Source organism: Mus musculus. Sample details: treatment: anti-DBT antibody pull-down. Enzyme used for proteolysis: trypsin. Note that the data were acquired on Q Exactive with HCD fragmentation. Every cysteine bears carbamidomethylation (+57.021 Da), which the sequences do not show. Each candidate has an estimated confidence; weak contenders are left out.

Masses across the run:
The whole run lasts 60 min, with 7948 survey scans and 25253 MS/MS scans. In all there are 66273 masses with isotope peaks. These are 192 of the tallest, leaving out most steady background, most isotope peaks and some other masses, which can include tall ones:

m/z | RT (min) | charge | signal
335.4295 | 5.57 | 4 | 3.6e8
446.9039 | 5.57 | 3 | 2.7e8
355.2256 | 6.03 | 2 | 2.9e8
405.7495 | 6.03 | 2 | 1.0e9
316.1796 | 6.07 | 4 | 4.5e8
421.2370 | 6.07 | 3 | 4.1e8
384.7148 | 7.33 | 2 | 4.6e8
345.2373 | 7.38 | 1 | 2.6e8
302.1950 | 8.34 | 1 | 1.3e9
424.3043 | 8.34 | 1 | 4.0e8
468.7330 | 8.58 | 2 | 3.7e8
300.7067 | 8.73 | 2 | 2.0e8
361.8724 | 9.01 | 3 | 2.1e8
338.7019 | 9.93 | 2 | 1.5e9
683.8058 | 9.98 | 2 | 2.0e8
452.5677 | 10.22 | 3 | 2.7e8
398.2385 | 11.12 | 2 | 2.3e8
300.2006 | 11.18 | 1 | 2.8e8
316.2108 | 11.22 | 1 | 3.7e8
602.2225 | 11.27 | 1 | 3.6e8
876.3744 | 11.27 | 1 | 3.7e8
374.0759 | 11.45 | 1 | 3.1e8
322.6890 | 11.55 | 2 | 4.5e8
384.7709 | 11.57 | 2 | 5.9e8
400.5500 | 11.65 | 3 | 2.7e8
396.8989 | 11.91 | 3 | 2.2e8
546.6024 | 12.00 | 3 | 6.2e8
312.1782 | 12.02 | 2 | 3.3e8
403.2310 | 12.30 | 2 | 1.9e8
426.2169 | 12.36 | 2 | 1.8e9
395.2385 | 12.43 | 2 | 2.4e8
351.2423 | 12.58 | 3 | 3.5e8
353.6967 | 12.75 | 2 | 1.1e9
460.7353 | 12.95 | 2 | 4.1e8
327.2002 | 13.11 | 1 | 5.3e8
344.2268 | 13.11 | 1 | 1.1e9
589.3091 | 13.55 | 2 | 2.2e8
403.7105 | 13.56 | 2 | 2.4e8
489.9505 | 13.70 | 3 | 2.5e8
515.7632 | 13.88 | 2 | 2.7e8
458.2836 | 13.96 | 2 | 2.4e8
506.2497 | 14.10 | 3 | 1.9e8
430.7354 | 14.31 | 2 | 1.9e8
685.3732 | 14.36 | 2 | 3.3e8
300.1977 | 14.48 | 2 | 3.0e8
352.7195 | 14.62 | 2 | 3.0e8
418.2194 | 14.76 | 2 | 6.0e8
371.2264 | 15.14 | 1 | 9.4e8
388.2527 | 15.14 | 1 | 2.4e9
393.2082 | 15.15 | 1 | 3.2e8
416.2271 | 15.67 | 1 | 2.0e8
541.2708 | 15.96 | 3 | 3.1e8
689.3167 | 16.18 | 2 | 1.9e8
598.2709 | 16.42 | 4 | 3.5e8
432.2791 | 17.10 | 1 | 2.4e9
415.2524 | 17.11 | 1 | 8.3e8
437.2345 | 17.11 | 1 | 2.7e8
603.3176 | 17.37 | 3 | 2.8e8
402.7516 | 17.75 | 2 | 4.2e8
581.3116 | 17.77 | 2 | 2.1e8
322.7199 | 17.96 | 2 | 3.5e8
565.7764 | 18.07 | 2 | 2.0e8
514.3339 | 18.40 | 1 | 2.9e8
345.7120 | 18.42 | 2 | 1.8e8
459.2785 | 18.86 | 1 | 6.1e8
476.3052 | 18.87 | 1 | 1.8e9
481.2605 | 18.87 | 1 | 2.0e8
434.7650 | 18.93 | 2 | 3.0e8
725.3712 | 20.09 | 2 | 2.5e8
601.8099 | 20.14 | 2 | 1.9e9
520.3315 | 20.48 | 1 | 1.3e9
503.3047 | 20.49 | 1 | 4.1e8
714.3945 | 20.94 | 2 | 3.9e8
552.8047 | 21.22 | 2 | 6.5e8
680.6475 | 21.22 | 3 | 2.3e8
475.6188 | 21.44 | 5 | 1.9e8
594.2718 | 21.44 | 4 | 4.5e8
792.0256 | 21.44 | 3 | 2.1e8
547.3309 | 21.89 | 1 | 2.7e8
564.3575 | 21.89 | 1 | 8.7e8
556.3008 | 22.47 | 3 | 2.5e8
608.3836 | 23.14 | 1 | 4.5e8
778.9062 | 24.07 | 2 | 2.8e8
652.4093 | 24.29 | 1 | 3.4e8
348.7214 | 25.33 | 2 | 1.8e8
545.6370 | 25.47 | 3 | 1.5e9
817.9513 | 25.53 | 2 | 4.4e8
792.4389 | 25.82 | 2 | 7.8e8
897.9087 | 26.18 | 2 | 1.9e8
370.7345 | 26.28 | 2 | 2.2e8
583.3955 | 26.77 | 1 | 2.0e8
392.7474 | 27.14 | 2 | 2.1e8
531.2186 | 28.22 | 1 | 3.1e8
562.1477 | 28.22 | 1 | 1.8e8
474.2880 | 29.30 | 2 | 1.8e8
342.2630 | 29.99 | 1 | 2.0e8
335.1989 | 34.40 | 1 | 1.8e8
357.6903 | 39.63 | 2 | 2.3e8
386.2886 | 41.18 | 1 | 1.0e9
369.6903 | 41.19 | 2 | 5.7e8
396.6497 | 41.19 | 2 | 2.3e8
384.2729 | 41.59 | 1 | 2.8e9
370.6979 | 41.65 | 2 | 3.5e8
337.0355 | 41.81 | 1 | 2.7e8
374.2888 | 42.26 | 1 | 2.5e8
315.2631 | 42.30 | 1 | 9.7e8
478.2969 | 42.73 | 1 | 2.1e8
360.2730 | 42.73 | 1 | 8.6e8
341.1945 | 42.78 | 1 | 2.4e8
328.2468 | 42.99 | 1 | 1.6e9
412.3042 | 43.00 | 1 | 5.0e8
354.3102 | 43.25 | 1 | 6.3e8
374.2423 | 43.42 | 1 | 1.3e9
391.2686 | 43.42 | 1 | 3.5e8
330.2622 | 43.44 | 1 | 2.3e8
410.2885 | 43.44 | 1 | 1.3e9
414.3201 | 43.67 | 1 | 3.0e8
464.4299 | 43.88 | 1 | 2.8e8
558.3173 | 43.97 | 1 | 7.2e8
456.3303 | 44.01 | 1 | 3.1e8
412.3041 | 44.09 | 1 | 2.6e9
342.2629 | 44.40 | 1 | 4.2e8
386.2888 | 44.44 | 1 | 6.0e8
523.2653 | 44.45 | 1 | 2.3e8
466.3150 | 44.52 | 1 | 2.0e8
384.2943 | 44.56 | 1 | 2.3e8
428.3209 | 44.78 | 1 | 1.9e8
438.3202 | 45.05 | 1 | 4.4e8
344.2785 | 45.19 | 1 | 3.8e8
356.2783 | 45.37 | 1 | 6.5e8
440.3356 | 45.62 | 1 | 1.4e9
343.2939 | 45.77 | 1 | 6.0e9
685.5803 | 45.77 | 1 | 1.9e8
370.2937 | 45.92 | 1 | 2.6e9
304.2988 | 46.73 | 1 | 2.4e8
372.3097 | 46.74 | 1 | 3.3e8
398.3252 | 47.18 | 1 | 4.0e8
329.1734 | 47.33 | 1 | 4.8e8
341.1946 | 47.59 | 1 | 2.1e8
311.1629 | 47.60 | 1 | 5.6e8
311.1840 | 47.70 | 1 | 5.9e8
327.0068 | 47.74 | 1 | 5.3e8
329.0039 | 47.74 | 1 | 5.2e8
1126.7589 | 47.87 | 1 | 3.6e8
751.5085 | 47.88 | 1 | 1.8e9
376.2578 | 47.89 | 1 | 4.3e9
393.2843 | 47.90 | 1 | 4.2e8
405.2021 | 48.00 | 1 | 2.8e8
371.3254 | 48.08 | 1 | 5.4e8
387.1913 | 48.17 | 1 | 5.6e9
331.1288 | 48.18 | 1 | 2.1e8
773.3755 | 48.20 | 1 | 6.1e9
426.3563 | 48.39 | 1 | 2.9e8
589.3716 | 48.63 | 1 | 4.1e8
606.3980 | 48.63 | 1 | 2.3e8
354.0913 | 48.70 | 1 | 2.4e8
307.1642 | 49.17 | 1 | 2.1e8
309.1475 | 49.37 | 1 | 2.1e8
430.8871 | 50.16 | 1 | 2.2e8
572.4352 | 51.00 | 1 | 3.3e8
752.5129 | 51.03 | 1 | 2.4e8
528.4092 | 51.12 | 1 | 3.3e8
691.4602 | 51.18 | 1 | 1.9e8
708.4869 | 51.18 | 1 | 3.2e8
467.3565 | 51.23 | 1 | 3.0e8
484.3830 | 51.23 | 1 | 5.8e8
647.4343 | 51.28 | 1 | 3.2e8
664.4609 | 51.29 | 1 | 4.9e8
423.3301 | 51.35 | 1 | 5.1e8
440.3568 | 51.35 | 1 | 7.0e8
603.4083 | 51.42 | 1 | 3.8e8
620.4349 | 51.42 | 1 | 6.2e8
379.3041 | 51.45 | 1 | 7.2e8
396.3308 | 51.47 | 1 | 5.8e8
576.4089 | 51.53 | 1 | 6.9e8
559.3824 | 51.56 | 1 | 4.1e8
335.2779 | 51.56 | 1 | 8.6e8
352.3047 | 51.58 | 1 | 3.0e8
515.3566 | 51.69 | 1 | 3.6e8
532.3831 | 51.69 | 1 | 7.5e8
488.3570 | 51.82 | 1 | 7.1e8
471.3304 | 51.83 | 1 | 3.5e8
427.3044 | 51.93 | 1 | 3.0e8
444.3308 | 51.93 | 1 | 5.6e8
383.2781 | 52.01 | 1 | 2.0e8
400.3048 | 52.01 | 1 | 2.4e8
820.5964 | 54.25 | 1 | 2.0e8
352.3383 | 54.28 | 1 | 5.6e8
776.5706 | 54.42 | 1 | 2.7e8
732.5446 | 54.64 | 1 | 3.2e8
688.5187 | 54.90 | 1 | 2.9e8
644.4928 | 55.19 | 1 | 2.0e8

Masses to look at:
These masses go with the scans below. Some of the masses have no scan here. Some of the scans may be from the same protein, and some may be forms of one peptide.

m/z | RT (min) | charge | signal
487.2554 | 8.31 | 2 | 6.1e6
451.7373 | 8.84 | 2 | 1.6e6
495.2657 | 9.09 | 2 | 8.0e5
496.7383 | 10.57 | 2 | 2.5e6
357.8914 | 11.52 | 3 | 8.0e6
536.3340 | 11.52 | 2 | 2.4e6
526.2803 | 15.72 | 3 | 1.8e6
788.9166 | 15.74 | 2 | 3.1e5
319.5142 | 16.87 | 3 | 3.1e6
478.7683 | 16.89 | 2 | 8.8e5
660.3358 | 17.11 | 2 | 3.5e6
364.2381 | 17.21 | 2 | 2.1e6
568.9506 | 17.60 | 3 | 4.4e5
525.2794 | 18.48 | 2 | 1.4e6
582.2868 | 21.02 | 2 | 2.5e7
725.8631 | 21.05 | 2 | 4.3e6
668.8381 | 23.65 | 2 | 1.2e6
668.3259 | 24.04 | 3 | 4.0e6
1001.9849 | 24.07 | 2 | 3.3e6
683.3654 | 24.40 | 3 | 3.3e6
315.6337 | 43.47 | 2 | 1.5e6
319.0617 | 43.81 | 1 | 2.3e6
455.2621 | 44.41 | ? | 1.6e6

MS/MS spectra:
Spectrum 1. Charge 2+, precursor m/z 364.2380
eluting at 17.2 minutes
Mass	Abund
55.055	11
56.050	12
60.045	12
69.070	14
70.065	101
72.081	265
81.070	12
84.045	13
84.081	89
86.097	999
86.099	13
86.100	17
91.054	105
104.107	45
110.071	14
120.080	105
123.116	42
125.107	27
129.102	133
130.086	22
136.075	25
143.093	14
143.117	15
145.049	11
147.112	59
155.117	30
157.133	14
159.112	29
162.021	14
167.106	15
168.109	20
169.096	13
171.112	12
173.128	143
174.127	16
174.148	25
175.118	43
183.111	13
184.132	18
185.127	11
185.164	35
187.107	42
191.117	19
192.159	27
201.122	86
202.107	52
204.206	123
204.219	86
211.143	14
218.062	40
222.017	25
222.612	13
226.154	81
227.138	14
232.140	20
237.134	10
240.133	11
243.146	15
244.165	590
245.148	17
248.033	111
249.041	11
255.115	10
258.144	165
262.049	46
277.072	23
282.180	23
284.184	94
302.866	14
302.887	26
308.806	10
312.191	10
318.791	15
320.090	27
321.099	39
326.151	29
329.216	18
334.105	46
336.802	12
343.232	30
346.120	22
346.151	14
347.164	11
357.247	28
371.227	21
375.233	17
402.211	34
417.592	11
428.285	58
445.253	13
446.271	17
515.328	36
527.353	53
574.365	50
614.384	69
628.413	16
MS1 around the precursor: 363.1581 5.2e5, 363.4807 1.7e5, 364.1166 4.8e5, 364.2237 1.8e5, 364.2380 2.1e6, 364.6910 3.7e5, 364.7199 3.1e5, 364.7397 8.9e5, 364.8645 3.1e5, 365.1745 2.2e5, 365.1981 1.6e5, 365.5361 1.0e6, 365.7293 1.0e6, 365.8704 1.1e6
Best match: LSVAIPK (firm)
Protein: tRNA selenocysteine 1-associated protein 1 (Trnau1ap, Q80VC6)
Assigned peaks: {"60.05": "immonium S", "70.07": "immonium P", "72.08": "immonium V", "84.08": "immonium K-NH3", "86.10": "immonium L/I", "129.10": "y1-H2O", "130.09": "y1-NH3", "143.12": "int. VA-CO", "147.11": "y1", "157.13": "int. AI-CO", "159.11": "int. SV-CO", "169.10": "int. SV-H2O", "171.11": "int. VA", "173.13": "a2", "183.11": "b2-H2O", "185.13": "int. AI", "187.11": "int. SV", "201.12": "b2", "211.14": "int. IP", "226.15": "y2-H2O", "227.14": "y2-NH3", "240.13": "int. SVA-H2O", "244.17": "y2", "258.14": "int. SVA", "282.18": "b3-H2O", "343.23": "a4", "357.25": "y3", "371.23": "b4", "428.29": "y4", "527.35": "y5", "614.38": "y6"}

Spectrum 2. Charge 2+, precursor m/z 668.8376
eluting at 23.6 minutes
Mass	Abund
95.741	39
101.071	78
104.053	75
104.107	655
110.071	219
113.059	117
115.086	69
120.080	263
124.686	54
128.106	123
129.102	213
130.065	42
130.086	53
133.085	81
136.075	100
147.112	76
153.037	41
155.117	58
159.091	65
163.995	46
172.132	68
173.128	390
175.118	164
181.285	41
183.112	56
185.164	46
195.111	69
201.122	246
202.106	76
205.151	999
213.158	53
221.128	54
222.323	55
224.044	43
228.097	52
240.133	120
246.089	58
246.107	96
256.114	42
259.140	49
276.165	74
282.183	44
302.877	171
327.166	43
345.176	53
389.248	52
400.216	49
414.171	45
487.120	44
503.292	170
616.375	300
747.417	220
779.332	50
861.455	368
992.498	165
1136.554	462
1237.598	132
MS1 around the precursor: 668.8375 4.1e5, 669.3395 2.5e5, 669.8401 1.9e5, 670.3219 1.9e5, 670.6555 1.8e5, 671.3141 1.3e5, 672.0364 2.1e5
Best match: VTGSMNMLNLTR (firm)
Protein: Small ribosomal subunit protein uS5m (Mrps5, Q99N87)
Assigned peaks: {"104.05": "immonium M", "173.13": "a2", "175.12": "y1", "183.11": "b2-H2O", "201.12": "b2", "228.10": "int. TGS-H2O", "240.13": "b3-H2O", "246.09": "int. MN", "246.11": "int. TGS", "259.14": "y2-NH3", "276.17": "y2", "327.17": "b4-H2O", "345.18": "b4", "389.25": "y3", "503.29": "y4", "616.38": "y5", "747.42": "y6", "861.46": "y7", "992.50": "y8", "1136.55": "y10", "1237.60": "y11"}

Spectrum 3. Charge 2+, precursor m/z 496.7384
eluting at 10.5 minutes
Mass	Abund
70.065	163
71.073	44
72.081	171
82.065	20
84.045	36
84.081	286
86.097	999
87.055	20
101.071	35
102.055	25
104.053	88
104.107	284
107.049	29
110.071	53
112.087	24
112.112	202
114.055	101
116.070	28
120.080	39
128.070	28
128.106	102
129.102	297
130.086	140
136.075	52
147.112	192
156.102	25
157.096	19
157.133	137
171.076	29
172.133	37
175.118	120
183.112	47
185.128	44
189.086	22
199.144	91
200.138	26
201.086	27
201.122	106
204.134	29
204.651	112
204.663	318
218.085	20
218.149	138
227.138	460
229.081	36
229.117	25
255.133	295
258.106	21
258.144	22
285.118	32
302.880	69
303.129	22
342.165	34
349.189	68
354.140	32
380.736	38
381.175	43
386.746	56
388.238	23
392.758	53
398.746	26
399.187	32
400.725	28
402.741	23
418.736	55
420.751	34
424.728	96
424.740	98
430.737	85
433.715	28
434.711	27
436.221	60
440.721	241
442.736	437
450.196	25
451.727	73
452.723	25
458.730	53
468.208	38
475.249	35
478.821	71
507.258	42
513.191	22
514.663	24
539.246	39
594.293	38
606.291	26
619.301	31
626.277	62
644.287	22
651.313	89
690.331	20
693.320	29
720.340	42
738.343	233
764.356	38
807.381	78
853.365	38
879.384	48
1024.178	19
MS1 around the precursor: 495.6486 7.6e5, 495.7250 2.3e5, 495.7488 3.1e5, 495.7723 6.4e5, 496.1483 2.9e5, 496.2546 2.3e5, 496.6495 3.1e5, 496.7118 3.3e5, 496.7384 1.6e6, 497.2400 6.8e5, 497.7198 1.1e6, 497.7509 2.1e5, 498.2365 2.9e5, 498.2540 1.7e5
Best match: [Delta:H(2)C(2)]-LDSGSASMAK (good)
Protein: Long-chain specific acyl-CoA dehydrogenase, mitochondrial (Acadl, P51174)
Assigned peaks: {"84.08": "immonium K-NH3", "86.10": "immonium L/I", "104.05": "immonium M", "112.11": "a1", "129.10": "y1-H2O", "130.09": "y1-NH3", "147.11": "y1", "200.14": "y2-H2O", "201.12": "y2-NH3", "218.15": "y2", "227.14": "a2", "255.13": "b2", "303.13": "int. SGSA", "342.17": "b3", "349.19": "y3", "381.18": "b4-H2O", "399.19": "b4", "436.22": "y4", "468.21": "b5-H2O", "507.26": "y5", "539.25": "b6-H2O", "594.29": "y6", "626.28": "b7-H2O", "644.29": "b7", "651.31": "y7", "738.34": "y8", "853.37": "y9"}

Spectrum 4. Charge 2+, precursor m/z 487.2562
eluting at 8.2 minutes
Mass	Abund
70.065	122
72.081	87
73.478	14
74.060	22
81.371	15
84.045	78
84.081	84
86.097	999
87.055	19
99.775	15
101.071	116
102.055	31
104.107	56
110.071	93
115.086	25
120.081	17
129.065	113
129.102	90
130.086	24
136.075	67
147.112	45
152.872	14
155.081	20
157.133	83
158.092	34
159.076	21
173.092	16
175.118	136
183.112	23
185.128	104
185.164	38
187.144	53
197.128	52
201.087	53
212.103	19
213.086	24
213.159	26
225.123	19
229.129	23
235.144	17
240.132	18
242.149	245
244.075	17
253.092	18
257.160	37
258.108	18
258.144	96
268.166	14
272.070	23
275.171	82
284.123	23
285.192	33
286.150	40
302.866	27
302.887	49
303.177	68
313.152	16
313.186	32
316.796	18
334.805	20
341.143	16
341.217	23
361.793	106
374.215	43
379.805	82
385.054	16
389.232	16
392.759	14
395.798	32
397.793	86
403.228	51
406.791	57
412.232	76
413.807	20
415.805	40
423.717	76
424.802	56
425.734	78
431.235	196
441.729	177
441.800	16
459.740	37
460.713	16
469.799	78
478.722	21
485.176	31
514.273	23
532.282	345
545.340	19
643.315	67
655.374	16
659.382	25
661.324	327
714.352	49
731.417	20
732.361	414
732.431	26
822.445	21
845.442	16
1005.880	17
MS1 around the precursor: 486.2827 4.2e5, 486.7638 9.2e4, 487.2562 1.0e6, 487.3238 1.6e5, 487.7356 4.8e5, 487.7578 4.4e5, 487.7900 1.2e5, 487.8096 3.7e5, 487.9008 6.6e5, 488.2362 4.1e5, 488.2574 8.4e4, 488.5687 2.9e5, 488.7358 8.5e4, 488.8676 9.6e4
Best match: GALAETGAGAR (firm)
Protein: Small ribosomal subunit protein uS5m (Mrps5, Q99N87)
Assigned peaks: {"74.06": "immonium T", "84.05": "immonium E-H2O", "86.10": "immonium L/I", "101.07": "a2", "102.06": "immonium E", "129.07": "b2", "157.13": "int. AL-CO", "158.09": "y1-NH3", "159.08": "int. TG", "173.09": "int. AE-CO", "175.12": "y1", "185.13": "int. AL", "201.09": "int. AE", "229.13": "y2-NH3", "242.15": "b3", "285.19": "a4", "286.15": "y3-NH3", "303.18": "y3", "313.19": "b4", "374.22": "y4", "431.24": "y5", "514.27": "y6-H2O", "532.28": "y6", "643.32": "y7-H2O", "661.32": "y7", "714.35": "y8-H2O", "732.36": "y8", "845.44": "y9"}

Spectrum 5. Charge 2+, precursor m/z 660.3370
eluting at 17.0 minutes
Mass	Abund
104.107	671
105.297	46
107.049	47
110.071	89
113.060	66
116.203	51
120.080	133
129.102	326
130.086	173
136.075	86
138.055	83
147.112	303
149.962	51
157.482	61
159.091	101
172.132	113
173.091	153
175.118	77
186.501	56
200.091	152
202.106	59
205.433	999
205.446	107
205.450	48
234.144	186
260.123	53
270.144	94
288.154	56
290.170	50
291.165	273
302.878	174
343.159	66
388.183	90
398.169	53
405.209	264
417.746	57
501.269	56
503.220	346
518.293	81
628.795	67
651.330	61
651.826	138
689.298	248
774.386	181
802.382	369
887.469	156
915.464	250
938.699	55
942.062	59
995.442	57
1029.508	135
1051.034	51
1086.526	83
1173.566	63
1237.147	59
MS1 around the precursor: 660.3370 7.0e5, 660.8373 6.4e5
Best match: RSGSDWILNGSK (firm)
Protein: Long-chain specific acyl-CoA dehydrogenase, mitochondrial (Acadl, P51174)
Assigned peaks: {"129.10": "y1-H2O", "130.09": "y1-NH3", "147.11": "y1", "159.09": "immonium W", "234.14": "y2", "291.17": "y3", "388.18": "y4-NH3", "405.21": "y4", "501.27": "y5-NH3", "503.22": "b5", "518.29": "y5", "651.33": "p-H2O++", "651.83": "p-NH3++", "689.30": "b6", "774.39": "a7", "802.38": "b7", "887.47": "a8", "915.46": "b8", "1029.51": "b9", "1086.53": "b10", "1173.57": "b11"}

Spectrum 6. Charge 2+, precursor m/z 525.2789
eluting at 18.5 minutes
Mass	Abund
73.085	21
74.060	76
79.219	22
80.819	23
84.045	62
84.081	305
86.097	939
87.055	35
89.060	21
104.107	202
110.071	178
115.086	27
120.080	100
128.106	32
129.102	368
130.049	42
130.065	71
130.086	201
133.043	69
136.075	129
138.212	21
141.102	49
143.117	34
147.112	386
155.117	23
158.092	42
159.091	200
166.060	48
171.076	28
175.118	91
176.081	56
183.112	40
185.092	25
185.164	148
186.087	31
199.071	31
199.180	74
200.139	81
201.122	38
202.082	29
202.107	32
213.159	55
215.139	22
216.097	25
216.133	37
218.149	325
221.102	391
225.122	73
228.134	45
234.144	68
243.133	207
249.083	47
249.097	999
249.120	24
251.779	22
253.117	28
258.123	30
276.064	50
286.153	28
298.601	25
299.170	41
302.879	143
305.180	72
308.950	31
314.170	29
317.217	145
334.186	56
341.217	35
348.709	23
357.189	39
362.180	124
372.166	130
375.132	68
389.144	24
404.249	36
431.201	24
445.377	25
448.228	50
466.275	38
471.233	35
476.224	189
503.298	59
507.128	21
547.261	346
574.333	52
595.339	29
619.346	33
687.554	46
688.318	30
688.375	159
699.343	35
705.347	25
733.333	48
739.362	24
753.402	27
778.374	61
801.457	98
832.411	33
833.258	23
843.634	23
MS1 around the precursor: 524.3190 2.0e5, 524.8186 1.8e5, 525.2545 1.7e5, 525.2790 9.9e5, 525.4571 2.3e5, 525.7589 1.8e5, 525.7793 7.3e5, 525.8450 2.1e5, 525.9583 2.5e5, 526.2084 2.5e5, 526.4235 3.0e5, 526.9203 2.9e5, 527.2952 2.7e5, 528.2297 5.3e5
Best match: [Gln->pyro-Glu]-QHINAWVAK (firm)
Protein: NK13 (Serpinb6b, O08804)
Assigned peaks: {"84.05": "a1", "84.08": "immonium K-NH3", "86.10": "immonium L/I", "87.06": "immonium N", "110.07": "immonium H", "129.10": "y1-H2O", "130.09": "y1-NH3", "147.11": "y1", "158.09": "int. NA-CO", "159.09": "immonium W", "186.09": "int. NA", "200.14": "y2-H2O", "201.12": "y2-NH3", "218.15": "y2", "221.10": "a2", "228.13": "int. IN", "249.10": "b2", "258.12": "int. AW", "286.15": "int. WV", "299.17": "int. INA", "317.22": "y3", "334.19": "a3", "357.19": "int. AWV", "362.18": "b3", "372.17": "int. NAW", "448.23": "a4", "471.23": "int. NAWV", "476.22": "b4", "503.30": "y4", "547.26": "b5", "574.33": "y5", "688.38": "y6", "705.35": "a6", "733.33": "b6", "801.46": "y7", "832.41": "b7"}

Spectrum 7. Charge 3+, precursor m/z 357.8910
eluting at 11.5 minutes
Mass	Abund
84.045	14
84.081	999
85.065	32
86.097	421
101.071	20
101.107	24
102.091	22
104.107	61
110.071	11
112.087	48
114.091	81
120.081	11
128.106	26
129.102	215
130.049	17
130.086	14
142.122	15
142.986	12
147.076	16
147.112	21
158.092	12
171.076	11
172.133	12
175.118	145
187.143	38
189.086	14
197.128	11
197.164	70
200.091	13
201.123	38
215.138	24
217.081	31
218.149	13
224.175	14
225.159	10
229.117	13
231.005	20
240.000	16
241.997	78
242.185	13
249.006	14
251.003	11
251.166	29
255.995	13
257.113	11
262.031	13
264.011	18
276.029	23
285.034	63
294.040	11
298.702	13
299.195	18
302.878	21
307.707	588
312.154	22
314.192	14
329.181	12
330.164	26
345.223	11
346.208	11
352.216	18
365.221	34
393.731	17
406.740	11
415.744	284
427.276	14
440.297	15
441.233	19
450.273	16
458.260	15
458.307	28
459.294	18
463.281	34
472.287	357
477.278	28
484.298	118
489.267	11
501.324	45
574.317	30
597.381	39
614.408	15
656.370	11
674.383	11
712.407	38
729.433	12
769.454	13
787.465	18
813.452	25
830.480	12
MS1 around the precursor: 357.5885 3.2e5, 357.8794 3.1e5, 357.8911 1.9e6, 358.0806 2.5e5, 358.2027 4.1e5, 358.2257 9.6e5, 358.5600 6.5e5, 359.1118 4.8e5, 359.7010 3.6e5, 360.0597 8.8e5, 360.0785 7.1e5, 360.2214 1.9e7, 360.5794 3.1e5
Best match: KLTDIGIRR (firm)
Protein: a variant or close relative of Long-chain specific acyl-CoA dehydrogenase, mitochondrial (Acadl, P51174)
Assigned peaks: {"84.08": "immonium K-NH3", "86.10": "immonium L/I", "101.11": "a1", "112.09": "immonium R-NH3", "158.09": "y1-NH3", "175.12": "y1", "187.14": "int. LT-CO", "189.09": "int. TD-CO", "197.13": "int. LT-H2O", "201.12": "int. DI-CO", "215.14": "int. LT", "217.08": "int. TD", "224.18": "b2-H2O", "225.16": "b2-NH3", "229.12": "int. DI", "242.19": "b2", "251.17": "y4++", "299.20": "y5-NH3++", "307.71": "y5++", "312.15": "int. LTD-H2O", "314.19": "y2-NH3", "330.16": "int. LTD", "352.22": "p-NH3+++", "365.22": "y6++", "406.74": "y7-H2O++", "415.74": "y7++", "427.28": "y3-NH3", "440.30": "int. IGIR", "441.23": "b4-NH3", "458.26": "b4", "463.28": "y8-H2O++", "472.29": "y8++", "484.30": "y4-NH3", "501.32": "y4", "597.38": "y5-NH3", "614.41": "y5", "712.41": "y6-NH3", "729.43": "y6", "813.45": "y7-NH3", "830.48": "y7"}

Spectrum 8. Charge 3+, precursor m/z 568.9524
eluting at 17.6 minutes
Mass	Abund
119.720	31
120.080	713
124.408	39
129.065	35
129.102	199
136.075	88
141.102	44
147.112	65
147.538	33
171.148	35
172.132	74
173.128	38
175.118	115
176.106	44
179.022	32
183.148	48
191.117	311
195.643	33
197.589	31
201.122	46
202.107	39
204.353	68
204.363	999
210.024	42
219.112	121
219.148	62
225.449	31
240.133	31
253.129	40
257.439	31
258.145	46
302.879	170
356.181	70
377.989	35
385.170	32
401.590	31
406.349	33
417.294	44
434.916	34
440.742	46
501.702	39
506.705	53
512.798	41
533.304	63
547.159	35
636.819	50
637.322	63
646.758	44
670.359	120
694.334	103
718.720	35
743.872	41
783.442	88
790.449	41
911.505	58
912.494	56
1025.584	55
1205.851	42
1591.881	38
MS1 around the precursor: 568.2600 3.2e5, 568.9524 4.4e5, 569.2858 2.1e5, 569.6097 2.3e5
Best match: AFVDSCLQ[Deamidated]LHETKR (fair)
Protein: Long-chain specific acyl-CoA dehydrogenase, mitochondrial (Acadl, P51174), if the peptide is right
Assigned peaks: {"120.08": "immonium F", "175.12": "y1", "191.12": "a2", "219.11": "b2", "533.30": "y4", "636.82": "y10++", "637.32": "y10++ M+1", "670.36": "y5", "694.33": "y11++", "743.87": "y12++", "783.44": "y6", "912.49": "y7", "1025.58": "y8"}

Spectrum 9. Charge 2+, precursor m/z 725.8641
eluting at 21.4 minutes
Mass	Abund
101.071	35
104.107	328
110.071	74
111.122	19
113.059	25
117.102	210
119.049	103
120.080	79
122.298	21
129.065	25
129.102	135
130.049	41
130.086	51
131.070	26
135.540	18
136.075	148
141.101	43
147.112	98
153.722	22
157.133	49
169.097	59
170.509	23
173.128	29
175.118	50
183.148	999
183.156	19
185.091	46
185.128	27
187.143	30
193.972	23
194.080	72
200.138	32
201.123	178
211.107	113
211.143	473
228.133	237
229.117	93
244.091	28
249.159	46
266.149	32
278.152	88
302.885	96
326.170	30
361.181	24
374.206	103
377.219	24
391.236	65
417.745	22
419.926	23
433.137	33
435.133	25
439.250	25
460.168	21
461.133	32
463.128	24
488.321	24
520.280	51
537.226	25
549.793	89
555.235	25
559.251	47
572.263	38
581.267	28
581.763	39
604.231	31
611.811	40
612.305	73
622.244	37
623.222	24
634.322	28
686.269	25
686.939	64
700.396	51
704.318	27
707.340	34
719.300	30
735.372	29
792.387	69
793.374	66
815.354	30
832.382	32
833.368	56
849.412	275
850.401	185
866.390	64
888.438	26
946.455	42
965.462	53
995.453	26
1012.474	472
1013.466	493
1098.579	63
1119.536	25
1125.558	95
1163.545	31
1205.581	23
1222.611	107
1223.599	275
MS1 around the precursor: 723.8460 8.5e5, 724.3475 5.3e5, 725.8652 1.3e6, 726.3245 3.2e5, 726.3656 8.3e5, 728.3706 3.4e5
Best match: VQ[Deamidated]PIYGGTNEIMK (fair)
Protein: Long-chain specific acyl-CoA dehydrogenase, mitochondrial (Acadl, P51174), if the peptide is right
Assigned peaks: {"129.10": "y1-H2O", "130.09": "y1-NH3", "136.08": "immonium Y", "147.11": "y1", "201.12": "a2", "211.11": "b2-H2O", "229.12": "b2", "278.15": "y2", "326.17": "b3", "374.21": "y3-NH3", "391.24": "y3", "439.25": "b4", "520.28": "y4", "611.81": "y11++", "634.32": "y5", "735.37": "y6", "792.39": "y7", "832.38": "y8-NH3", "849.41": "y8", "995.45": "y9-NH3", "1012.47": "y9", "1125.56": "y10", "1205.58": "y11-NH3", "1222.61": "y11"}

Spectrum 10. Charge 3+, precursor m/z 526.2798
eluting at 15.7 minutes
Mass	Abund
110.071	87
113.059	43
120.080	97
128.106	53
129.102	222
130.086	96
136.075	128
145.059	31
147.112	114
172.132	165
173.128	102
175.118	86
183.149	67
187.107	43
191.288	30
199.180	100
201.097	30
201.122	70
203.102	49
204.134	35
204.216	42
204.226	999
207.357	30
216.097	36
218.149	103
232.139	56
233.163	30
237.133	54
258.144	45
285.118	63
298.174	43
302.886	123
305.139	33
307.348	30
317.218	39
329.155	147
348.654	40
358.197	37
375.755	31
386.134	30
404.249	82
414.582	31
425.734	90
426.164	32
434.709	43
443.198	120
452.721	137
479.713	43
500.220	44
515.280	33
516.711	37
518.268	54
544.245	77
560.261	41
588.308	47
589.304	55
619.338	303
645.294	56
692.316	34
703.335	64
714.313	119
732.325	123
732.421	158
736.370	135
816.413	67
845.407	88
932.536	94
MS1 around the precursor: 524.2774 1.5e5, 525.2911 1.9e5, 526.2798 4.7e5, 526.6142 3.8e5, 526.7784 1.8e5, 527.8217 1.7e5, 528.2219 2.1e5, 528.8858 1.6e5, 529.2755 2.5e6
Best match: RGN[Deamidated]NTTSLLSQSVAK (good); or RGNN[Deamidated]TTSLLSQSVAK (speculative)
Protein: Cytochrome b-c1 complex subunit 2, mitochondrial (Uqcrc2, Q9DB77)
Assigned peaks under the best match: {"129.10": "y1-H2O", "130.09": "y1-NH3", "147.11": "y1", "201.12": "y2-NH3", "218.15": "y2", "258.14": "y5-NH3++", "317.22": "y3", "329.16": "b3", "358.20": "y7-NH3++", "404.25": "y4", "443.20": "b4", "515.28": "y5-NH3", "544.25": "b5", "619.34": "y6", "645.29": "b6", "714.31": "b7-H2O", "732.33": "b7", "732.42": "y7", "845.41": "b8", "932.54": "y9"}

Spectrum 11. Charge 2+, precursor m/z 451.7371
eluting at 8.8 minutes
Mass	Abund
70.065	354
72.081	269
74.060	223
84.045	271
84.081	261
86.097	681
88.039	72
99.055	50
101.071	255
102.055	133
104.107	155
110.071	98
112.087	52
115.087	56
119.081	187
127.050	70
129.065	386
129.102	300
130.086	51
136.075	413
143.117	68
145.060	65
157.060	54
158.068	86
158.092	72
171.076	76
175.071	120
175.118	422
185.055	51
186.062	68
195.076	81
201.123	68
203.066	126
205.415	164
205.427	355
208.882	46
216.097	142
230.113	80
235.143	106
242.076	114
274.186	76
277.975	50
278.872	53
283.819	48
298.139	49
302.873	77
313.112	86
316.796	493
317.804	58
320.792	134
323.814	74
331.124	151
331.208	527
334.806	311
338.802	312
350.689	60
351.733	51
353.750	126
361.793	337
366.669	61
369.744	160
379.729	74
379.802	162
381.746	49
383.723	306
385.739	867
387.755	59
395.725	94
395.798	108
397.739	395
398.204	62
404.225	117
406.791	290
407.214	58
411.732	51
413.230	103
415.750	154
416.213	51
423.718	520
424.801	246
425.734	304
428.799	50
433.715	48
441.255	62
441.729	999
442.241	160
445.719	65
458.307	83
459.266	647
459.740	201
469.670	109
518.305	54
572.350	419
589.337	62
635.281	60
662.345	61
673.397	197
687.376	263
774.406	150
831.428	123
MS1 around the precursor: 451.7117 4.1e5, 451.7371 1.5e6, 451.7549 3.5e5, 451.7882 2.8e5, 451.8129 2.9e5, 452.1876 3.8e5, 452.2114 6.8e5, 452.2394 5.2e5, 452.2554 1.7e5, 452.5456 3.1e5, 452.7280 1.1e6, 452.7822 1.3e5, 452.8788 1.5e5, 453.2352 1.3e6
Best match: AGSDLQGVR (firm)
Protein: Long-chain specific acyl-CoA dehydrogenase, mitochondrial (Acadl, P51174)
Assigned peaks: {"72.08": "immonium V", "84.05": "immonium Q-NH3", "86.10": "immonium L/I", "88.04": "immonium D", "101.07": "a2", "112.09": "immonium R-NH3", "129.07": "b2", "158.09": "y1-NH3", "175.12": "y1", "216.10": "b3", "274.19": "y2", "313.11": "b4-H2O", "331.12": "b4", "331.21": "y3", "407.21": "y8-H2O++", "416.21": "y8++", "441.26": "y4-H2O", "442.24": "y4-NH3", "459.27": "y4", "572.35": "y5", "687.38": "y6", "774.41": "y7", "831.43": "y8"}

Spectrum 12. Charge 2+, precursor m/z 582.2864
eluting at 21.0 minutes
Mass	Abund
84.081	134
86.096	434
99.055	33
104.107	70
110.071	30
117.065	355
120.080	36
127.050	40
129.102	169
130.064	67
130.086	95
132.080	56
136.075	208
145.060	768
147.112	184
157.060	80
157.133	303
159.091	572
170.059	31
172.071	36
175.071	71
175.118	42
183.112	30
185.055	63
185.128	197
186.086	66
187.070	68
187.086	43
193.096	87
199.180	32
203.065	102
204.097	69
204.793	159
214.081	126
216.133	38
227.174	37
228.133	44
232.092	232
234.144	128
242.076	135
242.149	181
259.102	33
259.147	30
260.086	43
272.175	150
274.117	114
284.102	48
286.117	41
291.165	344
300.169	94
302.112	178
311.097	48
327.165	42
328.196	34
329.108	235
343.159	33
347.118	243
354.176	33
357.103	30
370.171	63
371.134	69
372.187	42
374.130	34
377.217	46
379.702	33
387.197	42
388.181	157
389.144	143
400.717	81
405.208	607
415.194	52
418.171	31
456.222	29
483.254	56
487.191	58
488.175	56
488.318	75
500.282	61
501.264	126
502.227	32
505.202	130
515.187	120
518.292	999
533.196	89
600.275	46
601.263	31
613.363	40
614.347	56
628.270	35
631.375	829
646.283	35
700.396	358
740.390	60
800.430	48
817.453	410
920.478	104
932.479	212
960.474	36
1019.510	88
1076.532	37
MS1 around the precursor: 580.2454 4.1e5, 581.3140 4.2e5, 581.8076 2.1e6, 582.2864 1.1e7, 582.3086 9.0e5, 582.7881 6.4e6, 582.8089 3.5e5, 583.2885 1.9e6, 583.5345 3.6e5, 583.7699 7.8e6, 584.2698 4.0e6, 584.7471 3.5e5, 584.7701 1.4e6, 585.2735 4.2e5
Compared with scan 5, the neutral mass is about 156.10 Da lighter. Recurring here: scan 5's y1, y2, y3, y4 and y5. Shifted by that mass: scan 5's b5 to 347.12 (b4 here), b6 to 533.20 (b5 here), b7 to 646.28 (b6 here).
Best match: SGSDWILNGSK (firm)
Protein: Long-chain specific acyl-CoA dehydrogenase, mitochondrial (Acadl, P51174)
Assigned peaks: {"84.08": "immonium K-NH3", "86.10": "immonium L/I", "117.07": "a2", "127.05": "b2-H2O", "129.10": "y1-H2O", "130.09": "y1-NH3", "145.06": "b2", "147.11": "y1", "159.09": "immonium W", "172.07": "int. NG", "175.07": "int. SD-CO", "185.06": "int. SD-H2O", "199.18": "int. IL-CO", "203.07": "int. SD", "204.10": "a3", "214.08": "b3-H2O", "216.13": "y2-H2O", "227.17": "int. IL", "228.13": "int. LN", "232.09": "b3", "234.14": "y2", "242.08": "int. GSD-H2O", "259.10": "int. NGS", "260.09": "int. GSD", "272.18": "int. WI-CO", "274.12": "int. DW-CO", "291.17": "y3", "300.17": "int. WI", "302.11": "int. DW", "329.11": "b4-H2O", "347.12": "b4", "371.13": "int. SDW-H2O", "372.19": "int. LNGS", "387.20": "y4-H2O", "388.18": "y4-NH3", "389.14": "int. SDW", "400.72": "y7-NH3++", "405.21": "y4", "415.19": "int. DWI", "500.28": "y5-H2O", "501.26": "y5-NH3", "502.23": "int. SDWI", "505.20": "a5", "515.19": "b5-H2O", "518.29": "y5", "533.20": "b5", "613.36": "y6-H2O", "614.35": "y6-NH3", "628.27": "b6-H2O", "631.38": "y6", "646.28": "b6", "800.43": "y7-NH3", "817.45": "y7", "932.48": "y8", "1019.51": "y9", "1076.53": "y10"}

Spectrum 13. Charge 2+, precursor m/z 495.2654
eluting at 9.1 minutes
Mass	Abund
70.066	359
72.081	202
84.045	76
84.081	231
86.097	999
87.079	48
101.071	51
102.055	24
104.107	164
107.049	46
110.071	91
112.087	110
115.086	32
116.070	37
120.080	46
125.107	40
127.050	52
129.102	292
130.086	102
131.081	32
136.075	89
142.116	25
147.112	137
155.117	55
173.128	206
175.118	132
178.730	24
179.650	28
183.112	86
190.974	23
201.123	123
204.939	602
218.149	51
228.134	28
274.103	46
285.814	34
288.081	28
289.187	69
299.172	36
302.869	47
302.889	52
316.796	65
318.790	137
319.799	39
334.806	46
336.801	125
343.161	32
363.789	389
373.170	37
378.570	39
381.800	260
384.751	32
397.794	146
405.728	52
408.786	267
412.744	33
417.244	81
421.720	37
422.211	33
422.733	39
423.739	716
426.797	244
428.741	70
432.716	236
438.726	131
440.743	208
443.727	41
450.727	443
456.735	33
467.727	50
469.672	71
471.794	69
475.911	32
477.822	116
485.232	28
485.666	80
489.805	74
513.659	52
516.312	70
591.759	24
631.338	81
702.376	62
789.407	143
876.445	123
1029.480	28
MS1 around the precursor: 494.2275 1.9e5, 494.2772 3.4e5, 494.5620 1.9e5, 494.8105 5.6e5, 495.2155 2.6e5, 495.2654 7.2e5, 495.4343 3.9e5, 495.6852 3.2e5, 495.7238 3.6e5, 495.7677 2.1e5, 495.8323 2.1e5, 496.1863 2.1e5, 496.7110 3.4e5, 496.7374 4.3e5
Best match: LSSADVQAAK (firm)
Protein: Cytochrome b-c1 complex subunit 2, mitochondrial (Uqcrc2, Q9DB77)
Assigned peaks: {"72.08": "immonium V", "84.05": "immonium Q-NH3", "84.08": "immonium K-NH3", "86.10": "immonium L/I", "101.07": "immonium Q", "129.10": "y1-H2O", "130.09": "y1-NH3", "147.11": "y1", "173.13": "a2", "183.11": "b2-H2O", "201.12": "b2", "218.15": "y2", "274.10": "int. SAD", "289.19": "y3", "299.17": "int. VQA", "343.16": "int. DVQ", "373.17": "int. SADV", "417.24": "y4", "438.73": "y9++", "516.31": "y5", "631.34": "y6", "702.38": "y7", "789.41": "y8", "876.45": "y9"}

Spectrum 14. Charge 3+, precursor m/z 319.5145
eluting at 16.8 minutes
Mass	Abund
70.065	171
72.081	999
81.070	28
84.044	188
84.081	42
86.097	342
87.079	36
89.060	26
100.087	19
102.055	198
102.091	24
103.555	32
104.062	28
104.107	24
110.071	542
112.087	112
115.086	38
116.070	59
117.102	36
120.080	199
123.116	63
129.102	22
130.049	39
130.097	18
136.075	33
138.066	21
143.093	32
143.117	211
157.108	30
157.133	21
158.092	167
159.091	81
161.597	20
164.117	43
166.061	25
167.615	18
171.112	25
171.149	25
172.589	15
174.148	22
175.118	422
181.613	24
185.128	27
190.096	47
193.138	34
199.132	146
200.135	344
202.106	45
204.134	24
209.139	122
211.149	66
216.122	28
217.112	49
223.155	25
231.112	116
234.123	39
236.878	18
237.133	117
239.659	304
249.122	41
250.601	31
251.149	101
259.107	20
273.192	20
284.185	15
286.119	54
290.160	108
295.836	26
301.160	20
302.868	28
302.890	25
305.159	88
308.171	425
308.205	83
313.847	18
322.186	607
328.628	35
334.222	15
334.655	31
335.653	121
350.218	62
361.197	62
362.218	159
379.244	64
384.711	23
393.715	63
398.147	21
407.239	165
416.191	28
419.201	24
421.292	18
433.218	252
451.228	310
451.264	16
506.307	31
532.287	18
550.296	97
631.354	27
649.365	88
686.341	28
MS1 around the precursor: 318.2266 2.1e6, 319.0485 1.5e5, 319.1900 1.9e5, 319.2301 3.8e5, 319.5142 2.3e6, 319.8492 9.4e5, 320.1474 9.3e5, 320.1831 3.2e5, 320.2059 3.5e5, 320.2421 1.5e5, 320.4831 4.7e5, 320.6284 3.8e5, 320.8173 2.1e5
Best match: GLHVVEFR (firm)
Protein: Small ribosomal subunit protein uS5m (Mrps5, Q99N87)
Assigned peaks: {"72.08": "immonium V", "84.04": "immonium E-H2O", "86.10": "immonium L/I", "102.06": "immonium E", "110.07": "immonium H", "112.09": "immonium R-NH3", "120.08": "immonium F", "143.12": "a2", "157.11": "y1-H2O", "158.09": "y1-NH3", "161.60": "y2++", "171.11": "b2", "175.12": "y1", "209.14": "int. HV-CO", "217.11": "y3-H2O++", "223.16": "int. LH-CO", "237.13": "int. HV", "251.15": "int. LH", "290.16": "b3-H2O", "305.16": "y2-NH3", "308.17": "b3", "322.19": "y2", "350.22": "int. LHV", "379.24": "a4", "384.71": "y6-H2O++", "393.72": "y6++", "407.24": "b4", "433.22": "y3-H2O", "451.23": "y3", "506.31": "b5", "532.29": "y4-H2O", "550.30": "y4", "631.35": "y5-H2O", "649.37": "y5"}

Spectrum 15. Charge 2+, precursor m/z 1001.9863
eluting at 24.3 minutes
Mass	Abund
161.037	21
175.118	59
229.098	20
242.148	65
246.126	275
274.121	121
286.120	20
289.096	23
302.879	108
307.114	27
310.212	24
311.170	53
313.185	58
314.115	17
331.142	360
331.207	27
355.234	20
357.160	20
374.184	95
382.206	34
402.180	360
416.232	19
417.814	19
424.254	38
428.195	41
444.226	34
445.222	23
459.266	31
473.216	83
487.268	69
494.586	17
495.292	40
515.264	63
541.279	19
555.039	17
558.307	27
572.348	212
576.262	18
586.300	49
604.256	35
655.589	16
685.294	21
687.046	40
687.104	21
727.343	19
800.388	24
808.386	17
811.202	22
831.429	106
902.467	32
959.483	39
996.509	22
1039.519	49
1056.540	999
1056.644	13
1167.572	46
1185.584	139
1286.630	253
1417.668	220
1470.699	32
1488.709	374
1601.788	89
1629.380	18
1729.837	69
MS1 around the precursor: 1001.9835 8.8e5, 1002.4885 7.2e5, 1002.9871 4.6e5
Against scan 11, the neutral mass is about 1100.50 Da heavier. Recurring here: scan 11's y1, y3, y4, y5 and y8.
Best match: CIGAIAMTEPGAGSDLQGVR (firm)
Protein: Long-chain specific acyl-CoA dehydrogenase, mitochondrial (Acadl, P51174)
Assigned peaks: {"175.12": "y1", "242.15": "int. LQ", "246.13": "a2", "274.12": "b2", "313.19": "int. GAIA", "331.14": "b3", "331.21": "y3", "355.23": "int. IGAI", "374.18": "a4", "402.18": "b4", "459.27": "y4", "487.27": "a5", "515.26": "b5", "558.31": "a6", "572.35": "y5", "586.30": "b6", "831.43": "y8", "902.47": "y9", "959.48": "y10", "1039.52": "y11-NH3", "1056.54": "y11", "1167.57": "y12-H2O", "1185.58": "y12", "1286.63": "y13", "1417.67": "y14", "1470.70": "y15-H2O", "1488.71": "y15", "1601.79": "y16", "1729.84": "y18"}

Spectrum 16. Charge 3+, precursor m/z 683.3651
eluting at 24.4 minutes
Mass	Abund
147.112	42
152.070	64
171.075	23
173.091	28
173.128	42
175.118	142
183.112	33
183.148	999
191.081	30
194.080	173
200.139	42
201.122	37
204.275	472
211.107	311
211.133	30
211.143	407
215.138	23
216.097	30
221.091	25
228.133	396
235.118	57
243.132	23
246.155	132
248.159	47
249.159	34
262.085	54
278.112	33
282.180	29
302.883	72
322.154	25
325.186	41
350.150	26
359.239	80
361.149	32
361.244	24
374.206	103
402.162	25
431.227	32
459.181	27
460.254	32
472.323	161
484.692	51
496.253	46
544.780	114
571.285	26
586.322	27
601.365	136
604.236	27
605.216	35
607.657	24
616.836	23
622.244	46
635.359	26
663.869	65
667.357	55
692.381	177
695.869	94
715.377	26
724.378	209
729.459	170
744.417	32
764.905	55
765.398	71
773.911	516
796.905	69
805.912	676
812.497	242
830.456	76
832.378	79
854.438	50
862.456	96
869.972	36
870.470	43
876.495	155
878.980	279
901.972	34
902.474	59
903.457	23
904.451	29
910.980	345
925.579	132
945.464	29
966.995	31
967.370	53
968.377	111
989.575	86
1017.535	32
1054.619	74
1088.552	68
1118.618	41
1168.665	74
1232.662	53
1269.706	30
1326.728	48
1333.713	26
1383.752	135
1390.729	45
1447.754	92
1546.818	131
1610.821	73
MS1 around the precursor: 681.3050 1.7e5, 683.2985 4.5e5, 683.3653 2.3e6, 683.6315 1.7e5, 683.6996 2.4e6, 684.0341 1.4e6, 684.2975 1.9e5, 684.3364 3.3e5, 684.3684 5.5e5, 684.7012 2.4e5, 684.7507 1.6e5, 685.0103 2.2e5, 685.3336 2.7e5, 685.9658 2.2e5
Best match: VQPIYGGTNEIM[Oxidation]KELIAR (firm)
Protein: Long-chain specific acyl-CoA dehydrogenase, mitochondrial (Acadl, P51174)
Assigned peaks: {"175.12": "y1", "200.14": "a2", "211.11": "b2-NH3", "216.10": "int. GGT", "228.13": "b2", "246.16": "y2", "278.11": "int. YGG", "325.19": "b3", "359.24": "y3", "374.21": "int. PIY", "402.16": "int. GTNE", "431.23": "int. PIYG", "472.32": "y4", "601.37": "y5", "607.66": "y16+++", "616.84": "y10++", "635.36": "y11-CH4SO++", "663.87": "y12-CH4SO++", "667.36": "y11++", "695.87": "y12++", "715.38": "b7", "729.46": "y6", "773.91": "y14-CH4SO++", "796.91": "y14-H2O++", "805.91": "y14++", "812.50": "y7-CH4SO", "830.46": "y15-CH4SO++", "862.46": "y15++", "876.50": "y7", "878.98": "y16-CH4SO++", "901.97": "b16++", "902.47": "y16-NH3++", "910.98": "y16++", "925.58": "y8-CH4SO", "989.58": "y8", "1054.62": "y9-CH4SO", "1118.62": "y9", "1168.67": "y10-CH4SO", "1232.66": "y10", "1269.71": "y11-CH4SO", "1326.73": "y12-CH4SO", "1333.71": "y11", "1383.75": "y13-CH4SO", "1390.73": "y12", "1447.75": "y13", "1546.82": "y14-CH4SO", "1610.82": "y14"}

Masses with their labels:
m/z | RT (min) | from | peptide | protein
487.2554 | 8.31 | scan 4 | GALAETGAGAR | Mrps5
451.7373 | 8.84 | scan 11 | AGSDLQGVR | Acadl
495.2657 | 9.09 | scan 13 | LSSADVQAAK | Uqcrc2
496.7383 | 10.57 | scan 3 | [Delta:H(2)C(2)]-LDSGSASMAK | Acadl
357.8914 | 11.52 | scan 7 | KLTDIGIRR | a variant or close relative of Acadl
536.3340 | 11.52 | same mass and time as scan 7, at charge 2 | KLTDIGIRR | a variant or close relative of Acadl
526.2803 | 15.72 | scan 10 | RGN[Deamidated]NTTSLLSQSVAK (site uncertain) | Uqcrc2
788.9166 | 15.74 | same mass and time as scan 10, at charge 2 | RGN[Deamidated]NTTSLLSQSVAK (site uncertain) | Uqcrc2
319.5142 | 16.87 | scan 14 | GLHVVEFR | Mrps5
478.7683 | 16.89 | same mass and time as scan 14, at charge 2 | GLHVVEFR | Mrps5
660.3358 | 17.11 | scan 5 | RSGSDWILNGSK | Acadl
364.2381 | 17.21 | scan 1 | LSVAIPK | Trnau1ap
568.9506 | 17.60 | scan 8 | AFVDSCLQ[Deamidated]LHETKR (uncertain) | Acadl, if the peptide is right
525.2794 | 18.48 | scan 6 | [Gln->pyro-Glu]-QHINAWVAK | Serpinb6b
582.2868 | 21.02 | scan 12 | SGSDWILNGSK | Acadl
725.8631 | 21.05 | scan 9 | VQ[Deamidated]PIYGGTNEIMK (uncertain) | Acadl, if the peptide is right
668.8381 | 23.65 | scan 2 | VTGSMNMLNLTR | Mrps5
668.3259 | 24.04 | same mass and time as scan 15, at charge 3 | CIGAIAMTEPGAGSDLQGVR | Acadl
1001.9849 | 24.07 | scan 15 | CIGAIAMTEPGAGSDLQGVR | Acadl
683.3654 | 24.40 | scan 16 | VQPIYGGTNEIM[Oxidation]KELIAR | Acadl
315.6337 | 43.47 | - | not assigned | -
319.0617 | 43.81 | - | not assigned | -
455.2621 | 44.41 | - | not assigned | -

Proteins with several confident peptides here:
- Scans 2, 4 and 14: 3 peptides of Small ribosomal subunit protein uS5m (Mrps5, Q99N87). These scans cover residues 103-113, 338-349 and 369-376 of its 432 residues.
- Scans 3, 5, 7, 11, 12, 15 and 16: 7 peptides of Long-chain specific acyl-CoA dehydrogenase, mitochondrial (Acadl, P51174) or of its close relatives. Scans 8 and 9 may belong here too.
- Scans 10 and 13: 2 peptides of Cytochrome b-c1 complex subunit 2, mitochondrial (Uqcrc2, Q9DB77). These scans cover residues 301-315 and 366-375 of its 453 residues.